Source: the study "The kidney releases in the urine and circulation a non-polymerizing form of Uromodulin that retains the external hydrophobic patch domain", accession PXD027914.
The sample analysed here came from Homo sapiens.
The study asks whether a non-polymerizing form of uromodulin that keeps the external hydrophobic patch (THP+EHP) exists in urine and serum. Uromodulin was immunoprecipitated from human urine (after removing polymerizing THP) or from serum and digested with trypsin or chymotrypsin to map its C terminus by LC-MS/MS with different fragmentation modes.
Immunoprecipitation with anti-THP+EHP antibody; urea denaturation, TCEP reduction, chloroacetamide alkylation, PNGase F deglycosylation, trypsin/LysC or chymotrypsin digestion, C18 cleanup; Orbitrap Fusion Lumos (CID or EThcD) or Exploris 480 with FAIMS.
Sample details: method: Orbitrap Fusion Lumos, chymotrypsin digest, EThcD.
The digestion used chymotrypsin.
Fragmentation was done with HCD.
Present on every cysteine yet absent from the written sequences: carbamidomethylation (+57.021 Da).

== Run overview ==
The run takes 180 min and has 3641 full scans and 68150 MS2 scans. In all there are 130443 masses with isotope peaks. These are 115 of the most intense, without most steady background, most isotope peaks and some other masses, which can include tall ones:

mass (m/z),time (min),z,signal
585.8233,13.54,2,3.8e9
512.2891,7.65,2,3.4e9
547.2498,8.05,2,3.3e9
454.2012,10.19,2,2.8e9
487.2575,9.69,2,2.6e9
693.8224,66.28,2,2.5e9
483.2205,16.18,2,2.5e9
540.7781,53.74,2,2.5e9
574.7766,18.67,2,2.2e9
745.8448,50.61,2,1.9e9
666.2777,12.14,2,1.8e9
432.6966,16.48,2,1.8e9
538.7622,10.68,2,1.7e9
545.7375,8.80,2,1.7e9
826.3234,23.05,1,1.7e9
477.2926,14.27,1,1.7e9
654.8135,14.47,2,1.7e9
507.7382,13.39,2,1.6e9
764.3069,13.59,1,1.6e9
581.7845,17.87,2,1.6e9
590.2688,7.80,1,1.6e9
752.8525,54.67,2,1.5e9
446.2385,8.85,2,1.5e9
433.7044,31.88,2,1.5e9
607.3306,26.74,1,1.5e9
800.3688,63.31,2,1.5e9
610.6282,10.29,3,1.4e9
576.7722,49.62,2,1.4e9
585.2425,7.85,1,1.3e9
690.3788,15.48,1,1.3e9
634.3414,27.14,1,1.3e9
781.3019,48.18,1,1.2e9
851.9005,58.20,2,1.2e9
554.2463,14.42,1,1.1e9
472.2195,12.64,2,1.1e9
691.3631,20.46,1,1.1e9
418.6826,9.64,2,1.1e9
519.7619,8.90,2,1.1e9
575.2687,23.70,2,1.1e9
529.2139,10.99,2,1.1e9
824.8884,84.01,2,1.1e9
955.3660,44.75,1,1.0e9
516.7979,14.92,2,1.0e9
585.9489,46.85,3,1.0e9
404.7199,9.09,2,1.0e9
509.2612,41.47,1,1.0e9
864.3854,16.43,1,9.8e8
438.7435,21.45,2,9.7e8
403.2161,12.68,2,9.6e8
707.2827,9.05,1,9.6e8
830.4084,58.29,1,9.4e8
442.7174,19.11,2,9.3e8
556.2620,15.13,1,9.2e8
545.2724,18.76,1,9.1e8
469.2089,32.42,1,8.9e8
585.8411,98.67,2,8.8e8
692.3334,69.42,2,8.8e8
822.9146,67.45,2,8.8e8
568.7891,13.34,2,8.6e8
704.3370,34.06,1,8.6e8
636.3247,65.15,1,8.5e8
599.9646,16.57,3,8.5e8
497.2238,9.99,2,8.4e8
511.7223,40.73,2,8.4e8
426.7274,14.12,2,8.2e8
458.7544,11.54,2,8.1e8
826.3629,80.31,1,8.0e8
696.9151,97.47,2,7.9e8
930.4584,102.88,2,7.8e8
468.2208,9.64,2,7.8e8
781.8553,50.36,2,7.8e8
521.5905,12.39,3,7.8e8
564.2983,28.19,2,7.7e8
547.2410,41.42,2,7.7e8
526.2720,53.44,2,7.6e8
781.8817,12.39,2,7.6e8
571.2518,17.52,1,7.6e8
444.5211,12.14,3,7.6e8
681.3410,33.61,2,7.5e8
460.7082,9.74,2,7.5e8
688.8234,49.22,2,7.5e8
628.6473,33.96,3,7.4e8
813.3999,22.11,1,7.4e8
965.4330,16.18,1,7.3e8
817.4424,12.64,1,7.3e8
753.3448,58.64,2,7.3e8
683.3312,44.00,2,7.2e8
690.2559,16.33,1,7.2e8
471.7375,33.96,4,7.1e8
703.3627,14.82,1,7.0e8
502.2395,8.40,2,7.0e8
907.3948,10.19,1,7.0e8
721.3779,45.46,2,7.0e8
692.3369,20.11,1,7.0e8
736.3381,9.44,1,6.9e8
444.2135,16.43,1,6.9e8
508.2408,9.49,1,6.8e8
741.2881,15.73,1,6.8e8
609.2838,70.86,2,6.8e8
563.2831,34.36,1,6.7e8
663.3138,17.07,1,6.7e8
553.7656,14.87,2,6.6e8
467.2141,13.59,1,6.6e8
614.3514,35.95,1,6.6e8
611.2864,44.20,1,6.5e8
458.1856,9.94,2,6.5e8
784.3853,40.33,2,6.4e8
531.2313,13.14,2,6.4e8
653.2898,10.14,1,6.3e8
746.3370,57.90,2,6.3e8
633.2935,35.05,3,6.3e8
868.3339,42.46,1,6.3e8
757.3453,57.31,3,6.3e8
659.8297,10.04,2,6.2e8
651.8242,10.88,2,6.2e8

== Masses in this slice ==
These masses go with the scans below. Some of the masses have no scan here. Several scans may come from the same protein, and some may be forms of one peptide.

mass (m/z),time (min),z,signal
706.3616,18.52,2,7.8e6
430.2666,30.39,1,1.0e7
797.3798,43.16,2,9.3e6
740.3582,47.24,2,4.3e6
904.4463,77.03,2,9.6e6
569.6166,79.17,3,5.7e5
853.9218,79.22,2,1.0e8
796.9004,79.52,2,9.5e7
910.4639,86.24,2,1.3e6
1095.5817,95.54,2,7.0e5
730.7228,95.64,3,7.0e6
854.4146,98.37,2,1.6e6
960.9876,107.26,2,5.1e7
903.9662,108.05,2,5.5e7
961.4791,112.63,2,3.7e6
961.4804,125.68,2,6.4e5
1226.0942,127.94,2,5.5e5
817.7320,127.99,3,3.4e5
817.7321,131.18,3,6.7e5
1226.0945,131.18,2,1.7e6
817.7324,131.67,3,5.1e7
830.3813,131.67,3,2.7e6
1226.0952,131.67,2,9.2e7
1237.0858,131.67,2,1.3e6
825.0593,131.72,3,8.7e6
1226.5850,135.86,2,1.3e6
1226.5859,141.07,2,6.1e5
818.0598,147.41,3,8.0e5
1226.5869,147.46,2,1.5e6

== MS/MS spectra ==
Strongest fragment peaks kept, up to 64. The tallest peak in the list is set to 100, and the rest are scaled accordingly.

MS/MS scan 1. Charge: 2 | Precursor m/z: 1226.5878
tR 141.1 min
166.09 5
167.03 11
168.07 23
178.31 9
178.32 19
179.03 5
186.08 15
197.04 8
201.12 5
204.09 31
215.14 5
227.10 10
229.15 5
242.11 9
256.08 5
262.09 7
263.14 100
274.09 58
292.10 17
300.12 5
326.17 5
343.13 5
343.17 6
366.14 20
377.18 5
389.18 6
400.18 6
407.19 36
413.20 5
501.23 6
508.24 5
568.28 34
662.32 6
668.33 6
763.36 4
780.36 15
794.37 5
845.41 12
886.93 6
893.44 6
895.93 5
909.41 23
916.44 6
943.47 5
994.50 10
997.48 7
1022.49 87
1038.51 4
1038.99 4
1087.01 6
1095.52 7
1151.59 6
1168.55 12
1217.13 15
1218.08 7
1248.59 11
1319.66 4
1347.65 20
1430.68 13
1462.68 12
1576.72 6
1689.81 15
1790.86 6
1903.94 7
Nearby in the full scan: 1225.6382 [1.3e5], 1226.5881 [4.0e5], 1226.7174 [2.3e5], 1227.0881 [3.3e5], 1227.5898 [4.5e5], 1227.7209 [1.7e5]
Ions assigned: y1 (166.09); int(LT) (215.14); int(PE) (227.10); y2 (263.14); int(PEV) (326.17); b3 (343.17); y3 (377.18); int(LDGN) (400.18); b5 (568.28); y6 (662.32); int(PEVDNL) (668.33); y7 (763.36); b7 (780.36); b15++ (845.41); b16-H2O++ (886.93); b16++ (895.93); b8 (909.41); b17-H2O++ (943.47); a9 (994.50); b9 (1022.49); b19++ (1038.51); b20-NH3++ (1087.01); b20++ (1095.52); prec-NH3++ (1218.08); b11 (1248.59); a12 (1319.66); b12 (1347.65); y13 (1430.68); b13 (1462.68); b14 (1576.72); b15 (1689.81); b16 (1790.86); b17 (1903.94)
Top candidate: N(deam)RAPQPDELPEVDNLTLDGNPF (prob. 0.95)

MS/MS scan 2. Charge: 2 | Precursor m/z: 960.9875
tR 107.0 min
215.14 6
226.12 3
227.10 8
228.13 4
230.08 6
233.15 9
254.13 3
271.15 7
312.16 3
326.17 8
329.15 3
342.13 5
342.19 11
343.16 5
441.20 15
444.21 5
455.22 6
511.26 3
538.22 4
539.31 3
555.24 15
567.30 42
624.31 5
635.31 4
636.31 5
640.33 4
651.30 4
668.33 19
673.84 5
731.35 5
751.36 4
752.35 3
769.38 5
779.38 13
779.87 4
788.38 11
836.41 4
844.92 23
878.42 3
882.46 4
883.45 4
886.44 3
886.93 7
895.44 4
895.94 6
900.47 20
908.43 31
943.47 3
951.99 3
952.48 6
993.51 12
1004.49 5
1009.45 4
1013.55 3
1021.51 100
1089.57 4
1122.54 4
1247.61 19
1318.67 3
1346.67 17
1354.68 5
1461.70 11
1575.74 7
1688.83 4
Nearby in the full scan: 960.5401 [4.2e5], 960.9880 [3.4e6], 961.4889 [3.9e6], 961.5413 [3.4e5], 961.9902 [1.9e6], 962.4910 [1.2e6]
Ions assigned: y2-H2O (215.14); int(PQ) (226.12); int(PE) (227.10); int(NL) (228.13); int(DN) (230.08); y2 (233.15); b2-NH3 (254.13); b2 (271.15); int(PEV) (326.17); int(VDN) (329.15); int(PDE) (342.13); b3 (342.19); int(DNL) (343.16); int(PEVD) (441.20); int(DNLT) (444.21); int(PDEL) (455.22); b9++ (511.26); a5 (539.31); int(PEVDN) (555.24); b5 (567.30); b11++ (624.31); int(PEVDNL) (668.33); b12++ (673.84); b13++ (731.35); b7 (779.38); b14-NH3++ (779.87); b14++ (788.38); b15-NH3++ (836.41); b15++ (844.92); y8-H2O (882.46); y8-NH3 (883.45); b16-H2O++ (886.44); b16-NH3++ (886.93); b16++ (895.44); b16++ iso1 (895.94); y8 (900.47); b8 (908.43); prec-H2O++ (951.99); prec-NH3++ (952.48); a9 (993.51); b9-NH3 (1004.49); y9 (1013.55); b9 (1021.51); b11 (1247.61); a12 (1318.67); b12 (1346.67); y12 (1354.68); b13 (1461.70); b14 (1575.74); b15 (1688.83)
Top candidate: NRAPQPDELPEVDNLTL (prob. 0.99)

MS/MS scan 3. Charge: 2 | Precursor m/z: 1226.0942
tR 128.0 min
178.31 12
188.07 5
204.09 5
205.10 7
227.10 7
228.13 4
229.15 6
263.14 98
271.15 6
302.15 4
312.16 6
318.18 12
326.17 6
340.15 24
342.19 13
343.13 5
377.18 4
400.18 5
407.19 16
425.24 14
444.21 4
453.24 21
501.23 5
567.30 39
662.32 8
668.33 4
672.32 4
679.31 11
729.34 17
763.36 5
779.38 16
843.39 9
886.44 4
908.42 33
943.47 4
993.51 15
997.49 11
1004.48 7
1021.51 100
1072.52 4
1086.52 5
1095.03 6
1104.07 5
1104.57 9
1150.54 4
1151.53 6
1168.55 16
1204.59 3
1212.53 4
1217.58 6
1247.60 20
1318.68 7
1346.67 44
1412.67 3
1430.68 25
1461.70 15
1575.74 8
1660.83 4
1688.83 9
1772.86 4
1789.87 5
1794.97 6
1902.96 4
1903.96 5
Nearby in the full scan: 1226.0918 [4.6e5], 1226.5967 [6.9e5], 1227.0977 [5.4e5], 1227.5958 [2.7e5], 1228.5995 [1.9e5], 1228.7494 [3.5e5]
Compared with scan 1, the neutral mass is about 0.99 Da lighter. Shared peaks include that scan's y2, y3, y6, y7 and y13. Shifted by that mass: that scan's b3 to 342.19, b5 to 567.30, b7 to 779.38, b8 to 908.42, b9 to 1021.51.
Ions assigned: int(PE) (227.10); int(NL) (228.13); y2 (263.14); b2 (271.15); int(PEV) (326.17); b3 (342.19); y3 (377.18); int(LDGN) (400.18); int(DNLT) (444.21); b5 (567.30); y6 (662.32); int(PEVDNL) (668.33); y7 (763.36); b7 (779.38); b16-H2O++ (886.44); b8 (908.42); b17-NH3++ (943.47); a9 (993.51); b9-NH3 (1004.48); b9 (1021.51); b20-NH3++ (1086.52); b20++ (1095.03); y11 (1204.59); prec-NH3++ (1217.58); b11 (1247.60); a12 (1318.68); b12 (1346.67); y13-H2O (1412.67); y13 (1430.68); b13 (1461.70); b14 (1575.74); a15 (1660.83); b15 (1688.83); b16 (1789.87); b17 (1902.96); b17 iso1 (1903.96)
Top candidate: NRAPQPDELPEVDNLTLDGNPF (prob. 0.99)

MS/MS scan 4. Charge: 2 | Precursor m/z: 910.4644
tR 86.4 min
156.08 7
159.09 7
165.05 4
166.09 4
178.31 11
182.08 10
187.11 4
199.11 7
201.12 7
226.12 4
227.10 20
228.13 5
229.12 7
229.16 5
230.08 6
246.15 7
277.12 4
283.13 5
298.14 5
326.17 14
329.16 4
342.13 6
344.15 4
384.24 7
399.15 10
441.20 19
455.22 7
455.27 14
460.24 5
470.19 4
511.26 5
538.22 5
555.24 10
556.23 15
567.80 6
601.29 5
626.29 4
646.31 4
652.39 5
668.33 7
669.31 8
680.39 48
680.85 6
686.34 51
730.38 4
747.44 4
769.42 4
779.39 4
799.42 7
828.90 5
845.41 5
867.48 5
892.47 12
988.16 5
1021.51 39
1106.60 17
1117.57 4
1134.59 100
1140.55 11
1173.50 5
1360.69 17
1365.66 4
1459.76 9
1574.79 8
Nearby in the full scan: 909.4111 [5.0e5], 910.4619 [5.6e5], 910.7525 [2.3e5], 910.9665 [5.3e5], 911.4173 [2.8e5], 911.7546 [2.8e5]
Ions assigned: int(PE-CO) (199.11); int(PQ) (226.12); int(PE) (227.10); b2 (228.13); y2-NH3 (229.12); int(DN) (230.08); y2 (246.15); int(PEV) (326.17); int(PDE) (342.13); y3-NH3 (344.15); b3 (384.24); int(PEVD) (441.20); int(PDEL) (455.22); b4 (455.27); y4 (460.24); int(QPDE) (470.19); b9++ (511.26); int(PEVDN) (555.24); b10++ (567.80); a6 (652.39); y6-H2O (668.33); y6-NH3 (669.31); b6 (680.39); b12++ (680.85); y6 (686.34); b13++ (730.38); b14-NH3++ (779.39); y7 (799.42); y15-NH3++ (845.41); b8 (892.47); b9 (1021.51); a10 (1106.60); b10-NH3 (1117.57); b10 (1134.59); y10 (1140.55); b12 (1360.69); y12 (1365.66); b13 (1459.76); b14 (1574.79)
Top candidate: LNRAPQPDELPEVDNL (prob. 0.99)

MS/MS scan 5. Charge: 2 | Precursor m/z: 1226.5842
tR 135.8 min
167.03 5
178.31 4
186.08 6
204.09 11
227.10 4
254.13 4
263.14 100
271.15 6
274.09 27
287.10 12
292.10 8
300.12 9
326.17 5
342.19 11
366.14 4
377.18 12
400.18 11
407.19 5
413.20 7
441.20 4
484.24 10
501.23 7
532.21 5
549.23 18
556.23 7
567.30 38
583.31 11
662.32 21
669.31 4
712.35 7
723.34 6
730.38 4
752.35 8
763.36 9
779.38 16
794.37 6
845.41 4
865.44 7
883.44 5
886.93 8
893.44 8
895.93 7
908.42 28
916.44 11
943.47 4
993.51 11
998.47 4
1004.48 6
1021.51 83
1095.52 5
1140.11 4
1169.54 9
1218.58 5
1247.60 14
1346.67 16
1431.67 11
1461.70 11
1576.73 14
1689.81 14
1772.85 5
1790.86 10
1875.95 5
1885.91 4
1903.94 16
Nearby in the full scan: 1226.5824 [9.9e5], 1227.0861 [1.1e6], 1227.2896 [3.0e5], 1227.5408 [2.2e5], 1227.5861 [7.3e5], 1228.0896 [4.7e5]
Same precursor as scan 1, but 5 min earlier. A modification may sit on another residue here, which would move the fragments between the two sites. Shared peaks include scan 1's b16, b16++, b17, b20++, y2, y3, y6 and y7.
Ions assigned: int(PE) (227.10); b2-NH3 (254.13); y2 (263.14); b2 (271.15); int(DGN) (287.10); int(PEV) (326.17); b3 (342.19); y3 (377.18); int(LDGN) (400.18); int(PEVD) (441.20); y5-NH3 (532.21); y5 (549.23); int(PEVDN(deam)) (556.23); b5 (567.30); y6 (662.32); int(PEVDN(deam)L) (669.31); y7 (763.36); b7 (779.38); b15++ (845.41); b16-H2O++ (886.93); b16++ (895.93); b8 (908.42); b17-H2O++ (943.47); a9 (993.51); b9-NH3 (1004.48); b9 (1021.51); b20++ (1095.52); b11 (1247.60); b12 (1346.67); y13 (1431.67); b13 (1461.70); b14 (1576.73); b15 (1689.81); b16-H2O (1772.85); b16 (1790.86); a17 (1875.95); b17 (1903.94)
Top candidate: NRAPQPDELPEVDN(deam)LTLDGNPF (prob. 0.99)

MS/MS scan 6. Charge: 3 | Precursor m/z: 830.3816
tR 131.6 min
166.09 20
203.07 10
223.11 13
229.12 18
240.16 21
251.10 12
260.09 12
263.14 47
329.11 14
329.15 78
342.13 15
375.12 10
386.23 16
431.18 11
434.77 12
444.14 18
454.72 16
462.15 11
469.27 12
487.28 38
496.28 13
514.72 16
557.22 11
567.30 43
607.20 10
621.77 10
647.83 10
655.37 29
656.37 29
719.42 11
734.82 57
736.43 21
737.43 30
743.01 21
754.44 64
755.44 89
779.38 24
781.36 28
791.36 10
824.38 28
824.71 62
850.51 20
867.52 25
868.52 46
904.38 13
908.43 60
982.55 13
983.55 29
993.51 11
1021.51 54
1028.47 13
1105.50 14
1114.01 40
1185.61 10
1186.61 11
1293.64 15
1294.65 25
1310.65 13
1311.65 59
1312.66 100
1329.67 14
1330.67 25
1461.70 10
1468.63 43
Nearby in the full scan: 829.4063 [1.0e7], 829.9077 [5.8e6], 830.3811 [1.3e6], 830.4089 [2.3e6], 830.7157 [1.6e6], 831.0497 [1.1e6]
Ions assigned: y1 (166.09); y2 (263.14); int(PDE) (342.13); b8++ (454.72); b5 (567.30); b7 (779.38); prec-H2O+++ (824.38); prec-NH3+++ (824.71); b8 (908.43); a9 (993.51); b9 (1021.51); b18++ (1028.47); b20-NH3++ (1105.50); b20++ (1114.01); b13 (1461.70); y13 (1468.63)
Top candidate: NRAPQPDELPEVDNLTLDGNPF with a calcium ion in place of two protons (+37.947 Da) (unlocalised) (prob. 0.40); alternatively something unlisted (prob. 0.60)

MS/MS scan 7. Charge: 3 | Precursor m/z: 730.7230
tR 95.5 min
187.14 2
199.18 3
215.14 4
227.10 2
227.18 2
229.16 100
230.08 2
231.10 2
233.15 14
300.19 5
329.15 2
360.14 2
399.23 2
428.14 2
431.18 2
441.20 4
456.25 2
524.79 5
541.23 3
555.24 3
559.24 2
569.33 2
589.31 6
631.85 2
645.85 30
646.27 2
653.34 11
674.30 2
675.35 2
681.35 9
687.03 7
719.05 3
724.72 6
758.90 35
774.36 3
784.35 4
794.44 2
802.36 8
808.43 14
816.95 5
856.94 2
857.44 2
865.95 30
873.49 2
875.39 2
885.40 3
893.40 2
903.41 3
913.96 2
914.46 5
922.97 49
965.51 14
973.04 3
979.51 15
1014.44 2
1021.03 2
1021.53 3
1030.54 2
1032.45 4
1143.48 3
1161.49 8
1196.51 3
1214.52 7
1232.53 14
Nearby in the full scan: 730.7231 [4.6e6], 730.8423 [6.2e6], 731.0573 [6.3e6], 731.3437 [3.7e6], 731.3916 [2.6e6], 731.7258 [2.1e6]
Against scan 2, the neutral mass is about 269.19 Da heavier. Shared peaks include that scan's y2. Shifted by that mass, divided by the ion's charge: that scan's b9++ to 645.85 (b11++ here), b11++ to 758.90 (b13++ here), b12++ to 808.43 (b14++ here), b13++ to 865.95 (b15++ here), b14++ to 922.97 (b16++ here).
Ions assigned: y2-H2O (215.14); int(PE) (227.10); int(DN) (230.08); y2 (233.15); int(VDN) (329.15); int(PEVD) (441.20); b9++ (524.79); int(PEVDN) (555.24); b10++ (589.31); b11++ (645.85); prec-H2O+++ (724.72); b13++ (758.90); b14++ (808.43); b15-H2O++ (856.94); b15-NH3++ (857.44); b15++ (865.95); b16-H2O++ (913.96); b16-NH3++ (914.46); b16++ (922.97); b17++ (979.51); b18-H2O++ (1021.03); b18-NH3++ (1021.53)
Top candidate: RLNRAPQPDELPEVDNLTL (prob. 0.90)

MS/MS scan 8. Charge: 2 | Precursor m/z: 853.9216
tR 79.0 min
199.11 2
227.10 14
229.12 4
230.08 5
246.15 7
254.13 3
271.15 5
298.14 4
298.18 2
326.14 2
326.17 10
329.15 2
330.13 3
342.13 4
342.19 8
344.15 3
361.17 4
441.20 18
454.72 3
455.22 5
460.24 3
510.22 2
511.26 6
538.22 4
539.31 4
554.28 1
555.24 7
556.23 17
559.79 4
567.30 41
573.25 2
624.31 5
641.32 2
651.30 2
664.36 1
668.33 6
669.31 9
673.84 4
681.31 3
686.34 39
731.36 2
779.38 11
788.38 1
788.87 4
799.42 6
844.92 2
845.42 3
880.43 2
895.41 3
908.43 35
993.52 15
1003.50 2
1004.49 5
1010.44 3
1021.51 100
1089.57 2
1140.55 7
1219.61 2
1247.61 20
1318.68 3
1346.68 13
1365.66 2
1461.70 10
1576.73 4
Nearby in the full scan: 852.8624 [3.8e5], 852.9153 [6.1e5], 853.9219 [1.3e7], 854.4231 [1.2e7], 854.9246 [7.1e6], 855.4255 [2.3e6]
Relative to scan 4, the neutral mass is about 113.09 Da lighter. Shared peaks include scan 4's y2, y4, y6, y7, y10 and y12. Shifted by that mass: that scan's b3 to 271.15 (b2 here), b4 to 342.19 (b3 here), b6 to 567.30 (b5 here), b8 to 779.38 (b7 here), b9 to 908.43 (b8 here).
Ions assigned: int(PE-CO) (199.11); int(PE) (227.10); y2-NH3 (229.12); int(DN) (230.08); y2 (246.15); b2-NH3 (254.13); b2 (271.15); int(PEV) (326.17); int(VDN) (329.15); int(PDE) (342.13); b3 (342.19); y3-NH3 (344.15); y3 (361.17); int(PEVD) (441.20); b8++ (454.72); int(PDEL) (455.22); y4 (460.24); b9++ (511.26); a5 (539.31); int(PEVDN) (555.24); b10++ (559.79); b5 (567.30); b11++ (624.31); b6 (664.36); y6-H2O (668.33); y6-NH3 (669.31); b12++ (673.84); int(PDELPE) (681.31); y6 (686.34); b13++ (731.36); b7 (779.38); b14++ (788.38); y7 (799.42); prec-H2O++ (844.92); prec-NH3++ (845.42); a8 (880.43); b8 (908.43); a9 (993.52); b9-H2O (1003.50); b9-NH3 (1004.49); b9 (1021.51); y10 (1140.55); a11 (1219.61); b11 (1247.61); a12 (1318.68); b12 (1346.68); y12 (1365.66); b13 (1461.70)
Top candidate: NRAPQPDELPEVDNL (prob. 0.99)

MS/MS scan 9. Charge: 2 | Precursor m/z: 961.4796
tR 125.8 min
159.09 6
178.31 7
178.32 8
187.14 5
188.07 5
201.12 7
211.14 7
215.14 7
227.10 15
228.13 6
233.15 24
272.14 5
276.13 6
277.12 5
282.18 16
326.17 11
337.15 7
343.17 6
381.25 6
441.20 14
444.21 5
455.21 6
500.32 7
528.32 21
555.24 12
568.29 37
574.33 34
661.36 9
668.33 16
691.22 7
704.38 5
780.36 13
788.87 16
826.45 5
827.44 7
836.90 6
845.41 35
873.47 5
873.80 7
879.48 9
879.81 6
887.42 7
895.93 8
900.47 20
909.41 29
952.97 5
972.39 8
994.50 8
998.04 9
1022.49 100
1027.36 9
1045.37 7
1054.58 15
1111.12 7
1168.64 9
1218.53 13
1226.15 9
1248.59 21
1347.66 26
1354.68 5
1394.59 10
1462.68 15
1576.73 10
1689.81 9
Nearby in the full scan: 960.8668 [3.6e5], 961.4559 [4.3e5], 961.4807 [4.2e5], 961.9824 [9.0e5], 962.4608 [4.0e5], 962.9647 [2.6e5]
Against scan 2, this peptide measures about 0.98 Da heavier. Recurring here: that scan's y2, y8 and y12. Moved by the same mass: scan 2's b2 to 272.14, b3 to 343.17, b5 to 568.29, b7 to 780.36, b8 to 909.41.
Ions assigned: int(LP) (211.14); y2-H2O (215.14); int(PE) (227.10); int(NL) (228.13); y2 (233.15); b2 (272.14); int(PEV) (326.17); b3 (343.17); int(PEVD) (441.20); int(DNLT) (444.21); int(PDEL) (455.21); int(PEVDN) (555.24); b5 (568.29); int(PEVDNL) (668.33); b7 (780.36); b14++ (788.87); b15-NH3++ (836.90); b15++ (845.41); b16-NH3++ (887.42); b16++ (895.93); y8 (900.47); b8 (909.41); prec-NH3++ (952.97); a9 (994.50); b9 (1022.49); b11 (1248.59); b12 (1347.66); y12 (1354.68); b13 (1462.68); b14 (1576.73); b15 (1689.81)
Top candidate: N(deam)RAPQPDELPEVDNLTL (prob. 0.99)

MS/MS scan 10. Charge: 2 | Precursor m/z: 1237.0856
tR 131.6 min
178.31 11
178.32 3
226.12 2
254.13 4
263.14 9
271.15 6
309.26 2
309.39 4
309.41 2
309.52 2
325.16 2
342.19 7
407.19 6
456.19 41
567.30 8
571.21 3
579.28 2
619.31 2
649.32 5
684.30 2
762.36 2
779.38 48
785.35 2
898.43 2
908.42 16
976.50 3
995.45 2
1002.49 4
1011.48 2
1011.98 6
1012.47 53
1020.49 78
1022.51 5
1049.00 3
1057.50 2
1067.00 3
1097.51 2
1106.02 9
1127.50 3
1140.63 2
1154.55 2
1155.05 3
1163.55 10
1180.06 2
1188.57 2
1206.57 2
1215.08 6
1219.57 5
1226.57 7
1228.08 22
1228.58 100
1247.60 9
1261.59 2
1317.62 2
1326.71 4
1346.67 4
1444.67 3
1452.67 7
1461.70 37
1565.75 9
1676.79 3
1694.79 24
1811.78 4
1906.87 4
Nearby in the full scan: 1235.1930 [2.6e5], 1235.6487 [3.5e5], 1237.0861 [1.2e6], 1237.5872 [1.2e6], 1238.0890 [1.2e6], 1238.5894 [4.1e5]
Relative to scan 3, this peptide measures about 21.98 Da heavier. The peaks in common include scan 3's b3, b5, b7, b8, b11, b12, b13 and y2. Moved by the same mass, divided by the ion's charge: that scan's b20++ to 1106.02, y6 to 684.30, y7 to 785.35, y11 to 1226.57, y13 to 1452.67.
Ions assigned: int(PQ) (226.12); b2-NH3 (254.13); y2 (263.14); b2 (271.15); b3-NH3 (325.16); b3 (342.19); b5 (567.30); y5 (571.21); y6 (684.30); b7-NH3 (762.36); b7 (779.38); y7 (785.35); y8 (898.43); b8 (908.42); y9-NH3 (995.45); b18-H2O++ (1011.48); b18-NH3++ (1011.98); y9 (1012.47); b18++ (1020.49); b19++ (1049.00); b20-NH3++ (1097.51); b20++ (1106.02); y10 (1127.50); b21++ (1154.55); b21++ iso1 (1155.05); y21++ (1180.06); y11 (1226.57); prec-H2O++ (1228.08); prec-NH3++ (1228.58); b11 (1247.60); b12 (1346.67); b13-NH3 (1444.67); y13 (1452.67); b13 (1461.70); y14 (1565.75); y15-H2O (1676.79); y15 (1694.79); y17 (1906.87)
Top candidate: NRAPQPDELPEVDNLTLDGNPF, carrying a sodium ion in place of a proton (+21.982 Da) at an undetermined site (prob. 0.90)

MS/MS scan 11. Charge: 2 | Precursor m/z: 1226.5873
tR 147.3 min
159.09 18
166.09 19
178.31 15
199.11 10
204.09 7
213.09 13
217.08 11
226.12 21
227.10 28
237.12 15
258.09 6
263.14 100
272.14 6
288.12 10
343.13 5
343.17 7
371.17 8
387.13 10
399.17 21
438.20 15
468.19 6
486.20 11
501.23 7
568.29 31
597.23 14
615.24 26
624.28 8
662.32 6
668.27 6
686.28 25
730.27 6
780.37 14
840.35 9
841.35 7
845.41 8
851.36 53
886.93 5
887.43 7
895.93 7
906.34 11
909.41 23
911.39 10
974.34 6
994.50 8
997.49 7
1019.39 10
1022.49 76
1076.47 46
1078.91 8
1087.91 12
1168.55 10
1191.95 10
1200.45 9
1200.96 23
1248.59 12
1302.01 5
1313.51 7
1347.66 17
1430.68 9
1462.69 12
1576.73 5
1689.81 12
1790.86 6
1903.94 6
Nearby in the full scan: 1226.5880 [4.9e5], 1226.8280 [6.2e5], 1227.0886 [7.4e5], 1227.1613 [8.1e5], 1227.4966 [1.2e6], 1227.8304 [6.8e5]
The same precursor as scan 1, but 6 min later. Shared peaks include scan 1's b15++, b16, b16++, b17, y1, y2, y6 and y13.
Ions assigned: y1 (166.09); int(PE-CO) (199.11); int(PD) (213.09); int(PQ) (226.12); int(PE) (227.10); y2 (263.14); b2 (272.14); b3 (343.17); int(PQPD) (438.20); b5 (568.29); y6 (662.32); b7 (780.37); b15++ (845.41); b16-H2O++ (886.93); b16-NH3++ (887.43); b16++ (895.93); b8 (909.41); a9 (994.50); b9 (1022.49); b11 (1248.59); b12 (1347.66); y13 (1430.68); b13 (1462.69); b14 (1576.73); b15 (1689.81); b16 (1790.86); b17 (1903.94)
Top candidate: N(deam)RAPQPDELPEVDNLTLDGNPF (prob. 0.99)

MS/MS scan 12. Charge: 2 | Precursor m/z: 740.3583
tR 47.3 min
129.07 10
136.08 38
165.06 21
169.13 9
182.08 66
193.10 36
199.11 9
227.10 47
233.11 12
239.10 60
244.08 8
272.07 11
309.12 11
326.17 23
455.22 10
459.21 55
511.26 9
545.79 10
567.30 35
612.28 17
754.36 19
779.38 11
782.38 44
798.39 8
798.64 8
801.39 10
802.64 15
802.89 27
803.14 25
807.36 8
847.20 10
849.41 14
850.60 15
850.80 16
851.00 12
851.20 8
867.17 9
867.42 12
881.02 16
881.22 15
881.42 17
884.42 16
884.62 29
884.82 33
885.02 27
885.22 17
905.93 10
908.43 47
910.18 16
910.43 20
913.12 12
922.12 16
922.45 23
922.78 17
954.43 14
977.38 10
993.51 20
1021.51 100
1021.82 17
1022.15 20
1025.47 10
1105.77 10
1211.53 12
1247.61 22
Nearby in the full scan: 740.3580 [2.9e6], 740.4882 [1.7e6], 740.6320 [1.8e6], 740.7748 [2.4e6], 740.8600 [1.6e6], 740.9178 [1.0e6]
Compared with scan 8, the neutral mass is about 227.13 Da lighter. Shared peaks include scan 8's b5, b7, b8, b9, b9++ and b11. Shifted by that mass: scan 8's y4 to 233.11 (y2 here), y6 to 459.21 (y4 here).
Ions assigned: y2 (233.11); int(PEV) (326.17); int(PDEL) (455.22); y4 (459.21); b9++ (511.26); b5 (567.30); b7 (779.38); b8 (908.43); a9 (993.51); b9 (1021.51); b11 (1247.61)
Top candidate: NRAPQPDELPEVD (prob. 0.90)

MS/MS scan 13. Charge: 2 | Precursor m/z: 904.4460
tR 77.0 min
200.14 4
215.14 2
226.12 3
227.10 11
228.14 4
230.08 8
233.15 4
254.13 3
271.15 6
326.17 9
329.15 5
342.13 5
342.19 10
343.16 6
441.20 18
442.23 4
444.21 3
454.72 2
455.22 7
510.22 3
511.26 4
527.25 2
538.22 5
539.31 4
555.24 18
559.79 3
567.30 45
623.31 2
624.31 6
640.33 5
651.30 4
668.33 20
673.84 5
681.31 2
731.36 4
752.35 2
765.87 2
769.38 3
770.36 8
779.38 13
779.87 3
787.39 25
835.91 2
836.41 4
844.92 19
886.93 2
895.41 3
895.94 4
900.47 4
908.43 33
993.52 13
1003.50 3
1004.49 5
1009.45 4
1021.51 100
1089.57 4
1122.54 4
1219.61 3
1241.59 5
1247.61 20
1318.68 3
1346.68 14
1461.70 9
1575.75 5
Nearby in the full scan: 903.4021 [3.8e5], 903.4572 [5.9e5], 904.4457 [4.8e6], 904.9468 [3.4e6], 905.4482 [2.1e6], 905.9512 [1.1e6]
Compared with scan 8, this peptide measures about 101.05 Da heavier. Recurring here: that scan's b9++, b10++, b11, b11++, b12, b12++, b13 and b13++. Moved by the same mass: scan 8's y6 to 787.39 (y7 here), y7 to 900.47 (y8 here), y10 to 1241.59 (y11 here).
Ions assigned: int(NL-CO) (200.14); y2-H2O (215.14); int(PQ) (226.12); int(PE) (227.10); int(NL) (228.14); int(DN) (230.08); y2 (233.15); b2-NH3 (254.13); b2 (271.15); int(PEV) (326.17); int(VDN) (329.15); int(PDE) (342.13); b3 (342.19); int(DNL) (343.16); int(PEVD) (441.20); int(VDNL) (442.23); y4-H2O (444.21); b8++ (454.72); int(PDEL) (455.22); b9++ (511.26); a5 (539.31); int(PEVDN) (555.24); b10++ (559.79); b5 (567.30); b11++ (624.31); int(PEVDNL) (668.33); b12++ (673.84); int(PDELPE) (681.31); b13++ (731.36); y7-H2O (769.38); y7-NH3 (770.36); b7 (779.38); b14-NH3++ (779.87); y7 (787.39); b15-H2O++ (835.91); b15-NH3++ (836.41); b15++ (844.92); prec-NH3++ (895.94); y8 (900.47); b8 (908.43); a9 (993.52); b9-H2O (1003.50); b9-NH3 (1004.49); b9 (1021.51); a11 (1219.61); y11 (1241.59); b11 (1247.61); a12 (1318.68); b12 (1346.68); b13 (1461.70); b14 (1575.75)
Top candidate: NRAPQPDELPEVDNLT (prob. 0.99)

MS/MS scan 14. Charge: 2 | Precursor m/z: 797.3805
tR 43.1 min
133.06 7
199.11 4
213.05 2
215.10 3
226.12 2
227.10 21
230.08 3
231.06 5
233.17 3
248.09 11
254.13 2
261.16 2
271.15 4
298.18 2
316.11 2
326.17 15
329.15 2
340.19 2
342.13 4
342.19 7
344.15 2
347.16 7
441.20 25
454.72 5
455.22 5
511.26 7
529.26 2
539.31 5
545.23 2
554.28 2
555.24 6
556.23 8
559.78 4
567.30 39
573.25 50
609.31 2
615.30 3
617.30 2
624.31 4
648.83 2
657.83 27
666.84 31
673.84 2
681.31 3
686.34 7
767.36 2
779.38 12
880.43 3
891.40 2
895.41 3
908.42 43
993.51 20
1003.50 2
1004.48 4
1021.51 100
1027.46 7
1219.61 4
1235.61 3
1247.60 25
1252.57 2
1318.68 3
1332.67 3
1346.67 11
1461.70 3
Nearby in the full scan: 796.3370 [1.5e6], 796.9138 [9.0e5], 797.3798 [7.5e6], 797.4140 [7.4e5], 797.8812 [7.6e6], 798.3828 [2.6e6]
Compared with scan 8, this peptide measures about 113.08 Da lighter. Recurring here: scan 8's b9, b9++, b10++, b11, b11++, b12, b12++ and b13. Moved by the same mass: that scan's y2 to 133.06 (y1 here), y3 to 248.09 (y2 here), y4 to 347.16 (y3 here), y6 to 573.25 (y5 here), y7 to 686.34 (y6 here).
Ions assigned: y1 (133.06); int(PE-CO) (199.11); int(VD) (215.10); int(PQ) (226.12); int(PE) (227.10); y2-H2O (230.08); y2-NH3 (231.06); y2 (248.09); b2-NH3 (254.13); b2 (271.15); int(PEV) (326.17); y3-H2O (329.15); int(ELP) (340.19); int(PDE) (342.13); b3 (342.19); int(EVD) (344.15); y3 (347.16); int(PEVD) (441.20); b8++ (454.72); int(PDEL) (455.22); b9++ (511.26); a5 (539.31); y5-H2O (555.24); y5-NH3 (556.23); b10++ (559.78); b5 (567.30); y5 (573.25); b11-H2O++ (615.30); b11++ (624.31); b12++ (673.84); int(PDELPE) (681.31); y6 (686.34); b7 (779.38); a8 (880.43); b8-NH3 (891.40); b8 (908.42); a9 (993.51); b9-H2O (1003.50); b9-NH3 (1004.48); b9 (1021.51); y9 (1027.46); a11 (1219.61); b11 (1247.60); y11 (1252.57); a12 (1318.68); b12 (1346.67); b13 (1461.70)
Top candidate: NRAPQPDELPEVDN (prob. 0.99)

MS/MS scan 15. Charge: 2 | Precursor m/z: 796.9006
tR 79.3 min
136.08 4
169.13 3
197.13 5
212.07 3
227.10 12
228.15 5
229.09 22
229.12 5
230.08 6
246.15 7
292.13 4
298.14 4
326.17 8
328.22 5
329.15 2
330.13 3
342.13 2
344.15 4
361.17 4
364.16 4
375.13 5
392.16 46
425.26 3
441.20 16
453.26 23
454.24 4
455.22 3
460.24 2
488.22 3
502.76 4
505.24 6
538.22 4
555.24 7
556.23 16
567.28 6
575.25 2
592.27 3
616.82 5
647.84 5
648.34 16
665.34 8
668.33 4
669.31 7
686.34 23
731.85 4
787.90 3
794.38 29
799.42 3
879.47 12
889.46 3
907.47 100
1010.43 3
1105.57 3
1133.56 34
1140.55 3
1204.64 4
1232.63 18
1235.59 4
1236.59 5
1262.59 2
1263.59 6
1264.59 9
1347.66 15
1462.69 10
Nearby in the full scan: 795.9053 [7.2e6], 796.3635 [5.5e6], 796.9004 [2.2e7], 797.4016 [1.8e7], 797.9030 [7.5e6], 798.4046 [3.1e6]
Compared with scan 8, this peptide measures about 114.04 Da lighter. Shared peaks include scan 8's y2, y3, y4, y6, y7 and y10. Shifted by that mass: that scan's b3 to 228.15 (b2 here), b5 to 453.26 (b4 here), b7 to 665.34 (b6 here), b8 to 794.38 (b7 here), b9 to 907.47 (b8 here).
Ions assigned: int(PE) (227.10); b2 (228.15); y2-NH3 (229.12); int(DN) (230.08); y2 (246.15); int(PEV) (326.17); int(VDN) (329.15); int(PDE) (342.13); y3-NH3 (344.15); y3 (361.17); a4 (425.26); int(PEVD) (441.20); b4 (453.26); b8++ (454.24); int(PDEL) (455.22); y4 (460.24); b9++ (502.76); int(PEVDN) (555.24); b10++ (567.28); b11++ (616.82); b6 (665.34); y6-H2O (668.33); y6-NH3 (669.31); y6 (686.34); prec-H2O++ (787.90); b7 (794.38); y7 (799.42); a8 (879.47); b8-H2O (889.46); b8 (907.47); a10 (1105.57); b10 (1133.56); y10 (1140.55); a11 (1204.64); b11 (1232.63); b12 (1347.66)
Top candidate: RAPQPDELPEVDNL (prob. 0.99)

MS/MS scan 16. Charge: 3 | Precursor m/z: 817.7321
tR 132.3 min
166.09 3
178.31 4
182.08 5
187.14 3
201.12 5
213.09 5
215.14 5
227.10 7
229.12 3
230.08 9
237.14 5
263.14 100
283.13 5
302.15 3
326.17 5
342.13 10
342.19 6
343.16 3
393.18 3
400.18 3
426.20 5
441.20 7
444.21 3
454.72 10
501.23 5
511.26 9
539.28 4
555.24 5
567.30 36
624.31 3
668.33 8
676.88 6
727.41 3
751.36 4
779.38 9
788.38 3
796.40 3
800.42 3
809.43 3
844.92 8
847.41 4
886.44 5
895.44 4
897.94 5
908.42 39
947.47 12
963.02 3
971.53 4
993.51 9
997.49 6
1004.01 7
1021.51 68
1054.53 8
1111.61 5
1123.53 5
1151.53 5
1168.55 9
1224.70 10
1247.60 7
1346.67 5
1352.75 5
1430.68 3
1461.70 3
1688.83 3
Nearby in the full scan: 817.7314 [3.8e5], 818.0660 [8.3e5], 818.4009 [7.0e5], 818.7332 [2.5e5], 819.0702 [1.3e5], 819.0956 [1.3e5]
Same neutral mass as scan 3, in a different charge state, but 4 min later. The peaks in common include that scan's b8, b9, b11, b12, b13, b15, y2 and y13.
Ions assigned: y1 (166.09); int(LT-CO) (187.14); int(EV-CO) (201.12); int(PD) (213.09); int(LT) (215.14); int(PE) (227.10); int(EV) (229.12); int(DN) (230.08); y2 (263.14); int(PEV) (326.17); int(PDE) (342.13); b3 (342.19); int(DNL) (343.16); int(LDGN) (400.18); int(PEVD) (441.20); int(DNLT) (444.21); b8++ (454.72); b9++ (511.26); int(PEVDN) (555.24); b5 (567.30); b11++ (624.31); int(PEVDNL) (668.33); b7 (779.38); b14++ (788.38); b15++ (844.92); b16-H2O++ (886.44); b16++ (895.44); b8 (908.42); a9 (993.51); b9 (1021.51); b11 (1247.60); b12 (1346.67); y13 (1430.68); b13 (1461.70); b15 (1688.83)
Top candidate: NRAPQPDELPEVDNLTLDGNPF (prob. 0.99)

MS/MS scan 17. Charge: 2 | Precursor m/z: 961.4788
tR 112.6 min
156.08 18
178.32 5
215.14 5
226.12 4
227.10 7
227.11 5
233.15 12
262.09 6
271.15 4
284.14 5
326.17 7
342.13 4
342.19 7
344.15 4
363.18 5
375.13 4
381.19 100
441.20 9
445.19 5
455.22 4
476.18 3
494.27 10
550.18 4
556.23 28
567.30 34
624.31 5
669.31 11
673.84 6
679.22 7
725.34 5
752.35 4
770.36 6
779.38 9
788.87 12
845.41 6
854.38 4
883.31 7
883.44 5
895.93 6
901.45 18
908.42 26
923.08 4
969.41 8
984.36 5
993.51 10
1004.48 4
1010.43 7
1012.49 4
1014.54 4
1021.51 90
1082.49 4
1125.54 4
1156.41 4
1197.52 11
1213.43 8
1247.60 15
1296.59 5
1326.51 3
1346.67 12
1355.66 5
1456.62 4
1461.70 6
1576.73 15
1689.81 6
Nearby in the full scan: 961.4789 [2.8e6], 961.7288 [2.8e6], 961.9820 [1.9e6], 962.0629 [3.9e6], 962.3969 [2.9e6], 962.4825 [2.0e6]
Same precursor as scan 9, but 13 min earlier. A modification may sit on another residue here, which would move the fragments between the two sites. Recurring here: that scan's b14, b14++, b15, b15++, b16++ and y2.
Ions assigned: y2-H2O (215.14); int(PQ) (226.12); int(PE) (227.10); y2 (233.15); b2 (271.15); int(PEV) (326.17); int(PDE) (342.13); b3 (342.19); int(EVD) (344.15); int(PEVD) (441.20); int(DN(deam)LT) (445.19); int(PDEL) (455.22); int(PEVDN(deam)) (556.23); b5 (567.30); b11++ (624.31); int(PEVDN(deam)L) (669.31); b12++ (673.84); b7 (779.38); b14++ (788.87); b15++ (845.41); y8-H2O (883.44); b16++ (895.93); y8 (901.45); b8 (908.42); a9 (993.51); b9-NH3 (1004.48); y9 (1014.54); b9 (1021.51); b11 (1247.60); b12 (1346.67); y12 (1355.66); b13 (1461.70); b14 (1576.73); b15 (1689.81)
Top candidate: NRAPQPDELPEVDN(deam)LTL (prob. 0.99)

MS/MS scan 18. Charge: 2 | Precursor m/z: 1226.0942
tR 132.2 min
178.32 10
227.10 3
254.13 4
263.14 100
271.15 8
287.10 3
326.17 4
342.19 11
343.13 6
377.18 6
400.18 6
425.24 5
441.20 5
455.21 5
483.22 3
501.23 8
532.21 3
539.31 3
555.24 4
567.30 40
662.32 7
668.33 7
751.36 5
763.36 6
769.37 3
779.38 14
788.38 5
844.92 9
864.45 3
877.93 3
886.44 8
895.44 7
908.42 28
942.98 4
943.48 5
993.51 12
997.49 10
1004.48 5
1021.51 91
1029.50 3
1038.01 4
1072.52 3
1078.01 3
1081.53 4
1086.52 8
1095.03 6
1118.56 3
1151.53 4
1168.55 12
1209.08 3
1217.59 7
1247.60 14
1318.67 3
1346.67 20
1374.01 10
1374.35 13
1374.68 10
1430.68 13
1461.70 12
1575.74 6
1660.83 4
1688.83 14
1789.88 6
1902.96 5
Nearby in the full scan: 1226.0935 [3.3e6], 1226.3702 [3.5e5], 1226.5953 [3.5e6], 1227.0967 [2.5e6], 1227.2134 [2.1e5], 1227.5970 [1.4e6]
Same precursor as scan 3, but 4 min later. Recurring here: that scan's b16, b17, b20++, y2, y3, y6, y7 and y13.
Ions assigned: int(PE) (227.10); b2-NH3 (254.13); y2 (263.14); b2 (271.15); int(DGN) (287.10); int(PEV) (326.17); b3 (342.19); y3 (377.18); int(LDGN) (400.18); int(PEVD) (441.20); int(PDEL) (455.21); y5-NH3 (532.21); a5 (539.31); int(PEVDN) (555.24); b5 (567.30); y6 (662.32); int(PEVDNL) (668.33); y7 (763.36); b7 (779.38); b14++ (788.38); b15++ (844.92); b16-H2O++ (886.44); b16++ (895.44); b8 (908.42); b17-H2O++ (942.98); b17-NH3++ (943.48); a9 (993.51); b9-NH3 (1004.48); b9 (1021.51); b19-NH3++ (1029.50); b19++ (1038.01); b20-NH3++ (1086.52); b20++ (1095.03); b10 (1118.56); prec-NH3++ (1217.59); b11 (1247.60); a12 (1318.67); b12 (1346.67); y13 (1430.68); b13 (1461.70); b14 (1575.74); a15 (1660.83); b15 (1688.83); b16 (1789.88); b17 (1902.96)
Top candidate: NRAPQPDELPEVDNLTLDGNPF (prob. 0.99)

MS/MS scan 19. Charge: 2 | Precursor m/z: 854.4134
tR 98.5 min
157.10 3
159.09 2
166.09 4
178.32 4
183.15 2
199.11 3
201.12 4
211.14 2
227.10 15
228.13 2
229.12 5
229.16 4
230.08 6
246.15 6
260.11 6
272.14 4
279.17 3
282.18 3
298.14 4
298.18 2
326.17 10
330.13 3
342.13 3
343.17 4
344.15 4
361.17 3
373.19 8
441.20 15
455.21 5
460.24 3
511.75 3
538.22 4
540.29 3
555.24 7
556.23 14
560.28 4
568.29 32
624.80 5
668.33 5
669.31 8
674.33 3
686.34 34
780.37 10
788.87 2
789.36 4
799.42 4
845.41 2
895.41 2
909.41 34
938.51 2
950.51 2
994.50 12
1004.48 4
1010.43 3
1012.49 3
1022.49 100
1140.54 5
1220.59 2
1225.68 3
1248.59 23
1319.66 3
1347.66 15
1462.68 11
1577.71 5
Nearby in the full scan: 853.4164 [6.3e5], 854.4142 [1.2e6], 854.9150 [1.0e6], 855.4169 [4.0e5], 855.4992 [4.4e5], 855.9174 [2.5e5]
Against scan 8, this peptide measures about 0.98 Da heavier. Shared peaks include scan 8's y2, y3, y4, y6, y7 and y10. Shifted by that mass: that scan's b2 to 272.14, b3 to 343.17, b5 to 568.29, b7 to 780.37, b8 to 909.41.
Ions assigned: int(LP-CO) (183.15); int(PE-CO) (199.11); int(LP) (211.14); int(PE) (227.10); y2-H2O (228.13); y2-NH3 (229.12); int(DN) (230.08); y2 (246.15); b2 (272.14); int(PEV) (326.17); int(PDE) (342.13); b3 (343.17); y3-NH3 (344.15); y3 (361.17); int(PEVD) (441.20); b8++ (455.21); y4 (460.24); b9++ (511.75); a5 (540.29); int(PEVDN) (555.24); b10++ (560.28); b5 (568.29); b11++ (624.80); y6-H2O (668.33); y6-NH3 (669.31); b12++ (674.33); y6 (686.34); b7 (780.37); b14++ (788.87); y7 (799.42); prec-H2O++ (845.41); b8 (909.41); a9 (994.50); b9-H2O (1004.48); b9 (1022.49); y10 (1140.54); a11 (1220.59); b11 (1248.59); a12 (1319.66); b12 (1347.66); b13 (1462.68)
Top candidate: N(deam)RAPQPDELPEVDNL (prob. 0.99)

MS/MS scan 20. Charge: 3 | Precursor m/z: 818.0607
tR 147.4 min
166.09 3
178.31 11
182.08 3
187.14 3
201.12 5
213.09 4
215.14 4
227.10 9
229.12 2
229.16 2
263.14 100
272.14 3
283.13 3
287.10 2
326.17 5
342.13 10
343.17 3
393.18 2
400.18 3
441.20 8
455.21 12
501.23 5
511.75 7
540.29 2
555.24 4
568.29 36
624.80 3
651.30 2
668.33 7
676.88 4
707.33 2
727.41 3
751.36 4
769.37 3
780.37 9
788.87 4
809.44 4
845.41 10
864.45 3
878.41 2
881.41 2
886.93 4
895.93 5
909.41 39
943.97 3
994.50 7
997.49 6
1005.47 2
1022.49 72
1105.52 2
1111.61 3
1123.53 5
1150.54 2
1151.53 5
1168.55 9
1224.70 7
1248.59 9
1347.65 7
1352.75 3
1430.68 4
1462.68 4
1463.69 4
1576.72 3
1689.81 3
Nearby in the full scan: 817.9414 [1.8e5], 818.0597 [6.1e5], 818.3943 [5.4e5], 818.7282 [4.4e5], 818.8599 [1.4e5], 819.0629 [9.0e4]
Same neutral mass as scan 11, at another charge and at about the same time. Shared peaks include scan 11's b13, b14, b15, b15++, b16++, y1, y2 and y13.
Ions assigned: y1 (166.09); int(LT-CO) (187.14); int(EV-CO) (201.12); int(PD) (213.09); int(LT) (215.14); int(PE) (227.10); int(EV) (229.12); y2 (263.14); b2 (272.14); int(DGN) (287.10); int(PEV) (326.17); int(PDE) (342.13); b3 (343.17); int(LDGN) (400.18); int(PEVD) (441.20); b8++ (455.21); b9++ (511.75); a5 (540.29); int(PEVDN) (555.24); b5 (568.29); b11++ (624.80); int(PEVDNL) (668.33); b7 (780.37); b14++ (788.87); b15++ (845.41); a8 (881.41); b16-H2O++ (886.93); b16++ (895.93); b8 (909.41); a9 (994.50); b9-NH3 (1005.47); b9 (1022.49); y10 (1105.52); b11 (1248.59); b12 (1347.65); y13 (1430.68); b13 (1462.68); b13 iso1 (1463.69); b14 (1576.72); b15 (1689.81)
Top candidate: N(deam)RAPQPDELPEVDNLTLDGNPF (prob. 0.98)

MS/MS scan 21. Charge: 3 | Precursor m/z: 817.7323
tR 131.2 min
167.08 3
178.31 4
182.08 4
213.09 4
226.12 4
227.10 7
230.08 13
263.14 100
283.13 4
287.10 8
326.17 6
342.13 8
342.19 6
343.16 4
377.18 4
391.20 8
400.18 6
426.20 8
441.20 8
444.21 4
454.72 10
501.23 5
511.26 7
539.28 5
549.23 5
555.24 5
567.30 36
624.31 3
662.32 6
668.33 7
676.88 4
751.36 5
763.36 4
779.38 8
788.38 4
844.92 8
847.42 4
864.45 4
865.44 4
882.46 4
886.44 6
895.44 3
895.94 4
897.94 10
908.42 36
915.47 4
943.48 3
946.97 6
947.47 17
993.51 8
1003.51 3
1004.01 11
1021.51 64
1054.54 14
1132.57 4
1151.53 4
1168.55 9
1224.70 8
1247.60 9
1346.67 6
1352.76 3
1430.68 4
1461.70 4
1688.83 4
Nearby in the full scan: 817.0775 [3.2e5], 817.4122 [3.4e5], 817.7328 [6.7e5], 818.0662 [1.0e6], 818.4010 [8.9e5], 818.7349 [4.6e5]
The same precursor as scan 16. Shared peaks include that scan's b12, b13, b14++, b15, b15++, b16++, y2 and y13.
Ions assigned: int(PD) (213.09); int(PQ) (226.12); int(PE) (227.10); int(DN) (230.08); y2 (263.14); int(DGN) (287.10); int(PEV) (326.17); int(PDE) (342.13); b3 (342.19); int(DNL) (343.16); y3 (377.18); int(LDGN) (400.18); int(PEVD) (441.20); int(DNLT) (444.21); b8++ (454.72); b9++ (511.26); y5 (549.23); int(PEVDN) (555.24); b5 (567.30); b11++ (624.31); y6 (662.32); int(PEVDNL) (668.33); y7 (763.36); b7 (779.38); b14++ (788.38); b15++ (844.92); b16-H2O++ (886.44); b16++ (895.44); b16++ iso1 (895.94); b8 (908.42); b17-NH3++ (943.48); a9 (993.51); b9-H2O (1003.51); b9 (1021.51); b11 (1247.60); b12 (1346.67); y13 (1430.68); b13 (1461.70); b15 (1688.83)
Top candidate: NRAPQPDELPEVDNLTLDGNPF (prob. 0.99)

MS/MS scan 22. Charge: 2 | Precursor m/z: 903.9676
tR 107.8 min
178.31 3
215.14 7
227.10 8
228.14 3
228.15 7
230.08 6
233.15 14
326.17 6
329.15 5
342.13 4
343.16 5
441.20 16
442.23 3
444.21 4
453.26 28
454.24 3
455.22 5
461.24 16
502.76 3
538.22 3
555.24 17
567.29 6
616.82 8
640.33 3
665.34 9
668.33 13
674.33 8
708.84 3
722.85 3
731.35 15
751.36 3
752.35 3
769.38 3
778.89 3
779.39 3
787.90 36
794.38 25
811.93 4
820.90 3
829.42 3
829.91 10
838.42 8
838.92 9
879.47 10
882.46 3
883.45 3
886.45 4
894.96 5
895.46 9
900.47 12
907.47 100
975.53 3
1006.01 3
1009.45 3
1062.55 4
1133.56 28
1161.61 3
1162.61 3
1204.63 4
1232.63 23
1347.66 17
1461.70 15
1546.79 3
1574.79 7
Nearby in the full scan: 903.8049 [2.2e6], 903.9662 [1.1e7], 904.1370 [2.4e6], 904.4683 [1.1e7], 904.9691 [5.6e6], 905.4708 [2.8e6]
Compared with scan 2, the neutral mass is about 114.04 Da lighter. The peaks in common include scan 2's y2 and y8. Shifted by that mass: that scan's b3 to 228.15 (b2 here), b5 to 453.26 (b4 here), b7 to 665.34 (b6 here), b8 to 794.38 (b7 here), b9 to 907.47 (b8 here).
Ions assigned: y2-H2O (215.14); int(PE) (227.10); int(NL) (228.14); b2 (228.15); int(DN) (230.08); y2 (233.15); int(PEV) (326.17); int(VDN) (329.15); int(PDE) (342.13); int(DNL) (343.16); int(PEVD) (441.20); int(VDNL) (442.23); int(DNLT) (444.21); b4 (453.26); b8++ (454.24); int(PDEL) (455.22); b9++ (502.76); int(PEVDN) (555.24); b10++ (567.29); b11++ (616.82); b6 (665.34); int(PEVDNL) (668.33); b12++ (674.33); b13-NH3++ (722.85); b13++ (731.35); b14-H2O++ (778.89); b14-NH3++ (779.39); b14++ (787.90); b7 (794.38); b15-H2O++ (829.42); b15-NH3++ (829.91); b15++ (838.42); b15++ iso1 (838.92); a8 (879.47); y8-H2O (882.46); y8-NH3 (883.45); prec-H2O++ (894.96); prec-NH3++ (895.46); y8 (900.47); b8 (907.47); b10 (1133.56); a11 (1204.63); b11 (1232.63); b12 (1347.66); b13 (1461.70); a14 (1546.79); b14 (1574.79)
Top candidate: RAPQPDELPEVDNLTL (prob. 0.99)

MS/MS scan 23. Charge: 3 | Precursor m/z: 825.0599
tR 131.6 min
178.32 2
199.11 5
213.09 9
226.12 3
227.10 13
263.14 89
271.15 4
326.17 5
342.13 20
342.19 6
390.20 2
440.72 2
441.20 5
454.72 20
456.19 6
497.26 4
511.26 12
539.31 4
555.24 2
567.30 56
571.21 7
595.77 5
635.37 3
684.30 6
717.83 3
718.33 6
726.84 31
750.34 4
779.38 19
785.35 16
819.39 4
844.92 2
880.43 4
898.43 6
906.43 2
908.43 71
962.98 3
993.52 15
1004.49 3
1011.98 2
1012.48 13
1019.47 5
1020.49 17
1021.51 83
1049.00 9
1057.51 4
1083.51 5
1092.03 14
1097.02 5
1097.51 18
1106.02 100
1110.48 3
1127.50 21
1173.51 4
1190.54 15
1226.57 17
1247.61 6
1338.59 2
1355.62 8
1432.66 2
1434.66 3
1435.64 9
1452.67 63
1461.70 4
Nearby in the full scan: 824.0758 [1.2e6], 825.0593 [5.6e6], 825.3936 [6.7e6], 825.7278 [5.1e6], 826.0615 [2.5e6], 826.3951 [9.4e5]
The same neutral mass as scan 10, at another charge and at about the same time. Shared peaks include that scan's y5, y6, y7, y8, y9, y10, y11 and y13.
Ions assigned: int(PE-CO) (199.11); int(PD) (213.09); int(PQ) (226.12); int(PE) (227.10); y2 (263.14); b2 (271.15); int(PEV) (326.17); int(PDE) (342.13); b3 (342.19); b7++ (390.20); int(PEVD) (441.20); b8++ (454.72); b9++ (511.26); a5 (539.31); int(PEVDN) (555.24); b5 (567.30); y5 (571.21); y6 (684.30); b7 (779.38); y7 (785.35); prec-NH3+++ (819.39); b15++ (844.92); a8 (880.43); y8 (898.43); b8 (908.43); a9 (993.52); b9-NH3 (1004.49); b18-NH3++ (1011.98); y9 (1012.48); b18++ (1020.49); b9 (1021.51); b19++ (1049.00); b20-H2O++ (1097.02); b20-NH3++ (1097.51); b20++ (1106.02); y10-NH3 (1110.48); y10 (1127.50); y11 (1226.57); b11 (1247.61); y12-NH3 (1338.59); y12 (1355.62); y13-H2O (1434.66); y13-NH3 (1435.64); y13 (1452.67); b13 (1461.70)
Top candidate: NRAPQPDELPEVDNLTLDGNPF plus a sodium ion in place of a proton (+21.982 Da), site not determined (prob. 0.90)

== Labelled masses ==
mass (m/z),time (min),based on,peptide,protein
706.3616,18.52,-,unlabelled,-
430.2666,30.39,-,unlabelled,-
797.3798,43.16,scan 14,NRAPQPDELPEVDN,CD14
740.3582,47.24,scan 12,NRAPQPDELPEVD,CD14
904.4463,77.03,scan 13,NRAPQPDELPEVDNLT,CD14
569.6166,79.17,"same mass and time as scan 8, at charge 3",NRAPQPDELPEVDNL,CD14
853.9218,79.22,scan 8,NRAPQPDELPEVDNL,CD14
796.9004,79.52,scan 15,RAPQPDELPEVDNL,CD14
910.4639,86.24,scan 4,LNRAPQPDELPEVDNL,CD14
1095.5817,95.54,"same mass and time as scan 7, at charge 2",RLNRAPQPDELPEVDNLTL,CD14
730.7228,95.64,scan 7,RLNRAPQPDELPEVDNLTL,CD14
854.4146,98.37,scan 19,N(deam)RAPQPDELPEVDNL,CD14
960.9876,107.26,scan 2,NRAPQPDELPEVDNLTL,CD14
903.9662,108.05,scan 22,RAPQPDELPEVDNLTL,CD14
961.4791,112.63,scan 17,NRAPQPDELPEVDN(deam)LTL,CD14
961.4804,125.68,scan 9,N(deam)RAPQPDELPEVDNLTL,CD14
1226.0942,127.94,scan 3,NRAPQPDELPEVDNLTLDGNPF,CD14
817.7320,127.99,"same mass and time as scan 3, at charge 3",NRAPQPDELPEVDNLTLDGNPF,CD14
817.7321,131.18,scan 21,NRAPQPDELPEVDNLTLDGNPF,CD14
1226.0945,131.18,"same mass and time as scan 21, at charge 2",NRAPQPDELPEVDNLTLDGNPF,CD14
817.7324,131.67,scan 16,NRAPQPDELPEVDNLTLDGNPF,CD14
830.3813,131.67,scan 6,"NRAPQPDELPEVDNLTLDGNPF plus a calcium ion in place of two protons (+37.947 Da), site not determined (only a guess)","CD14, if the peptide is right"
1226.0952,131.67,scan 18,NRAPQPDELPEVDNLTLDGNPF,CD14
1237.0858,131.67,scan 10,NRAPQPDELPEVDNLTLDGNPF with a sodium ion in place of a proton (+21.982 Da); the site is not settled,CD14
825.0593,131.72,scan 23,NRAPQPDELPEVDNLTLDGNPF with a sodium ion in place of a proton (+21.982 Da) (unlocalised),CD14
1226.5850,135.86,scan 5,NRAPQPDELPEVDN(deam)LTLDGNPF,CD14
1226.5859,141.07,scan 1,N(deam)RAPQPDELPEVDNLTLDGNPF,CD14
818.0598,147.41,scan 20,N(deam)RAPQPDELPEVDNLTLDGNPF,CD14
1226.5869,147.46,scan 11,N(deam)RAPQPDELPEVDNLTLDGNPF,CD14

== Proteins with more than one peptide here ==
- Scans 1, 2, 3, 4, 5, 7, 8, 9, 10, 11, 12, 13, 14, 15, 16, 17, 18, 19, 20, 21, 22 and 23: 10 peptides of Monocyte differentiation antigen CD14 (CD14, P08571). These scans cover residues 308-331 of its 375 residues. Scan 6 may belong here too.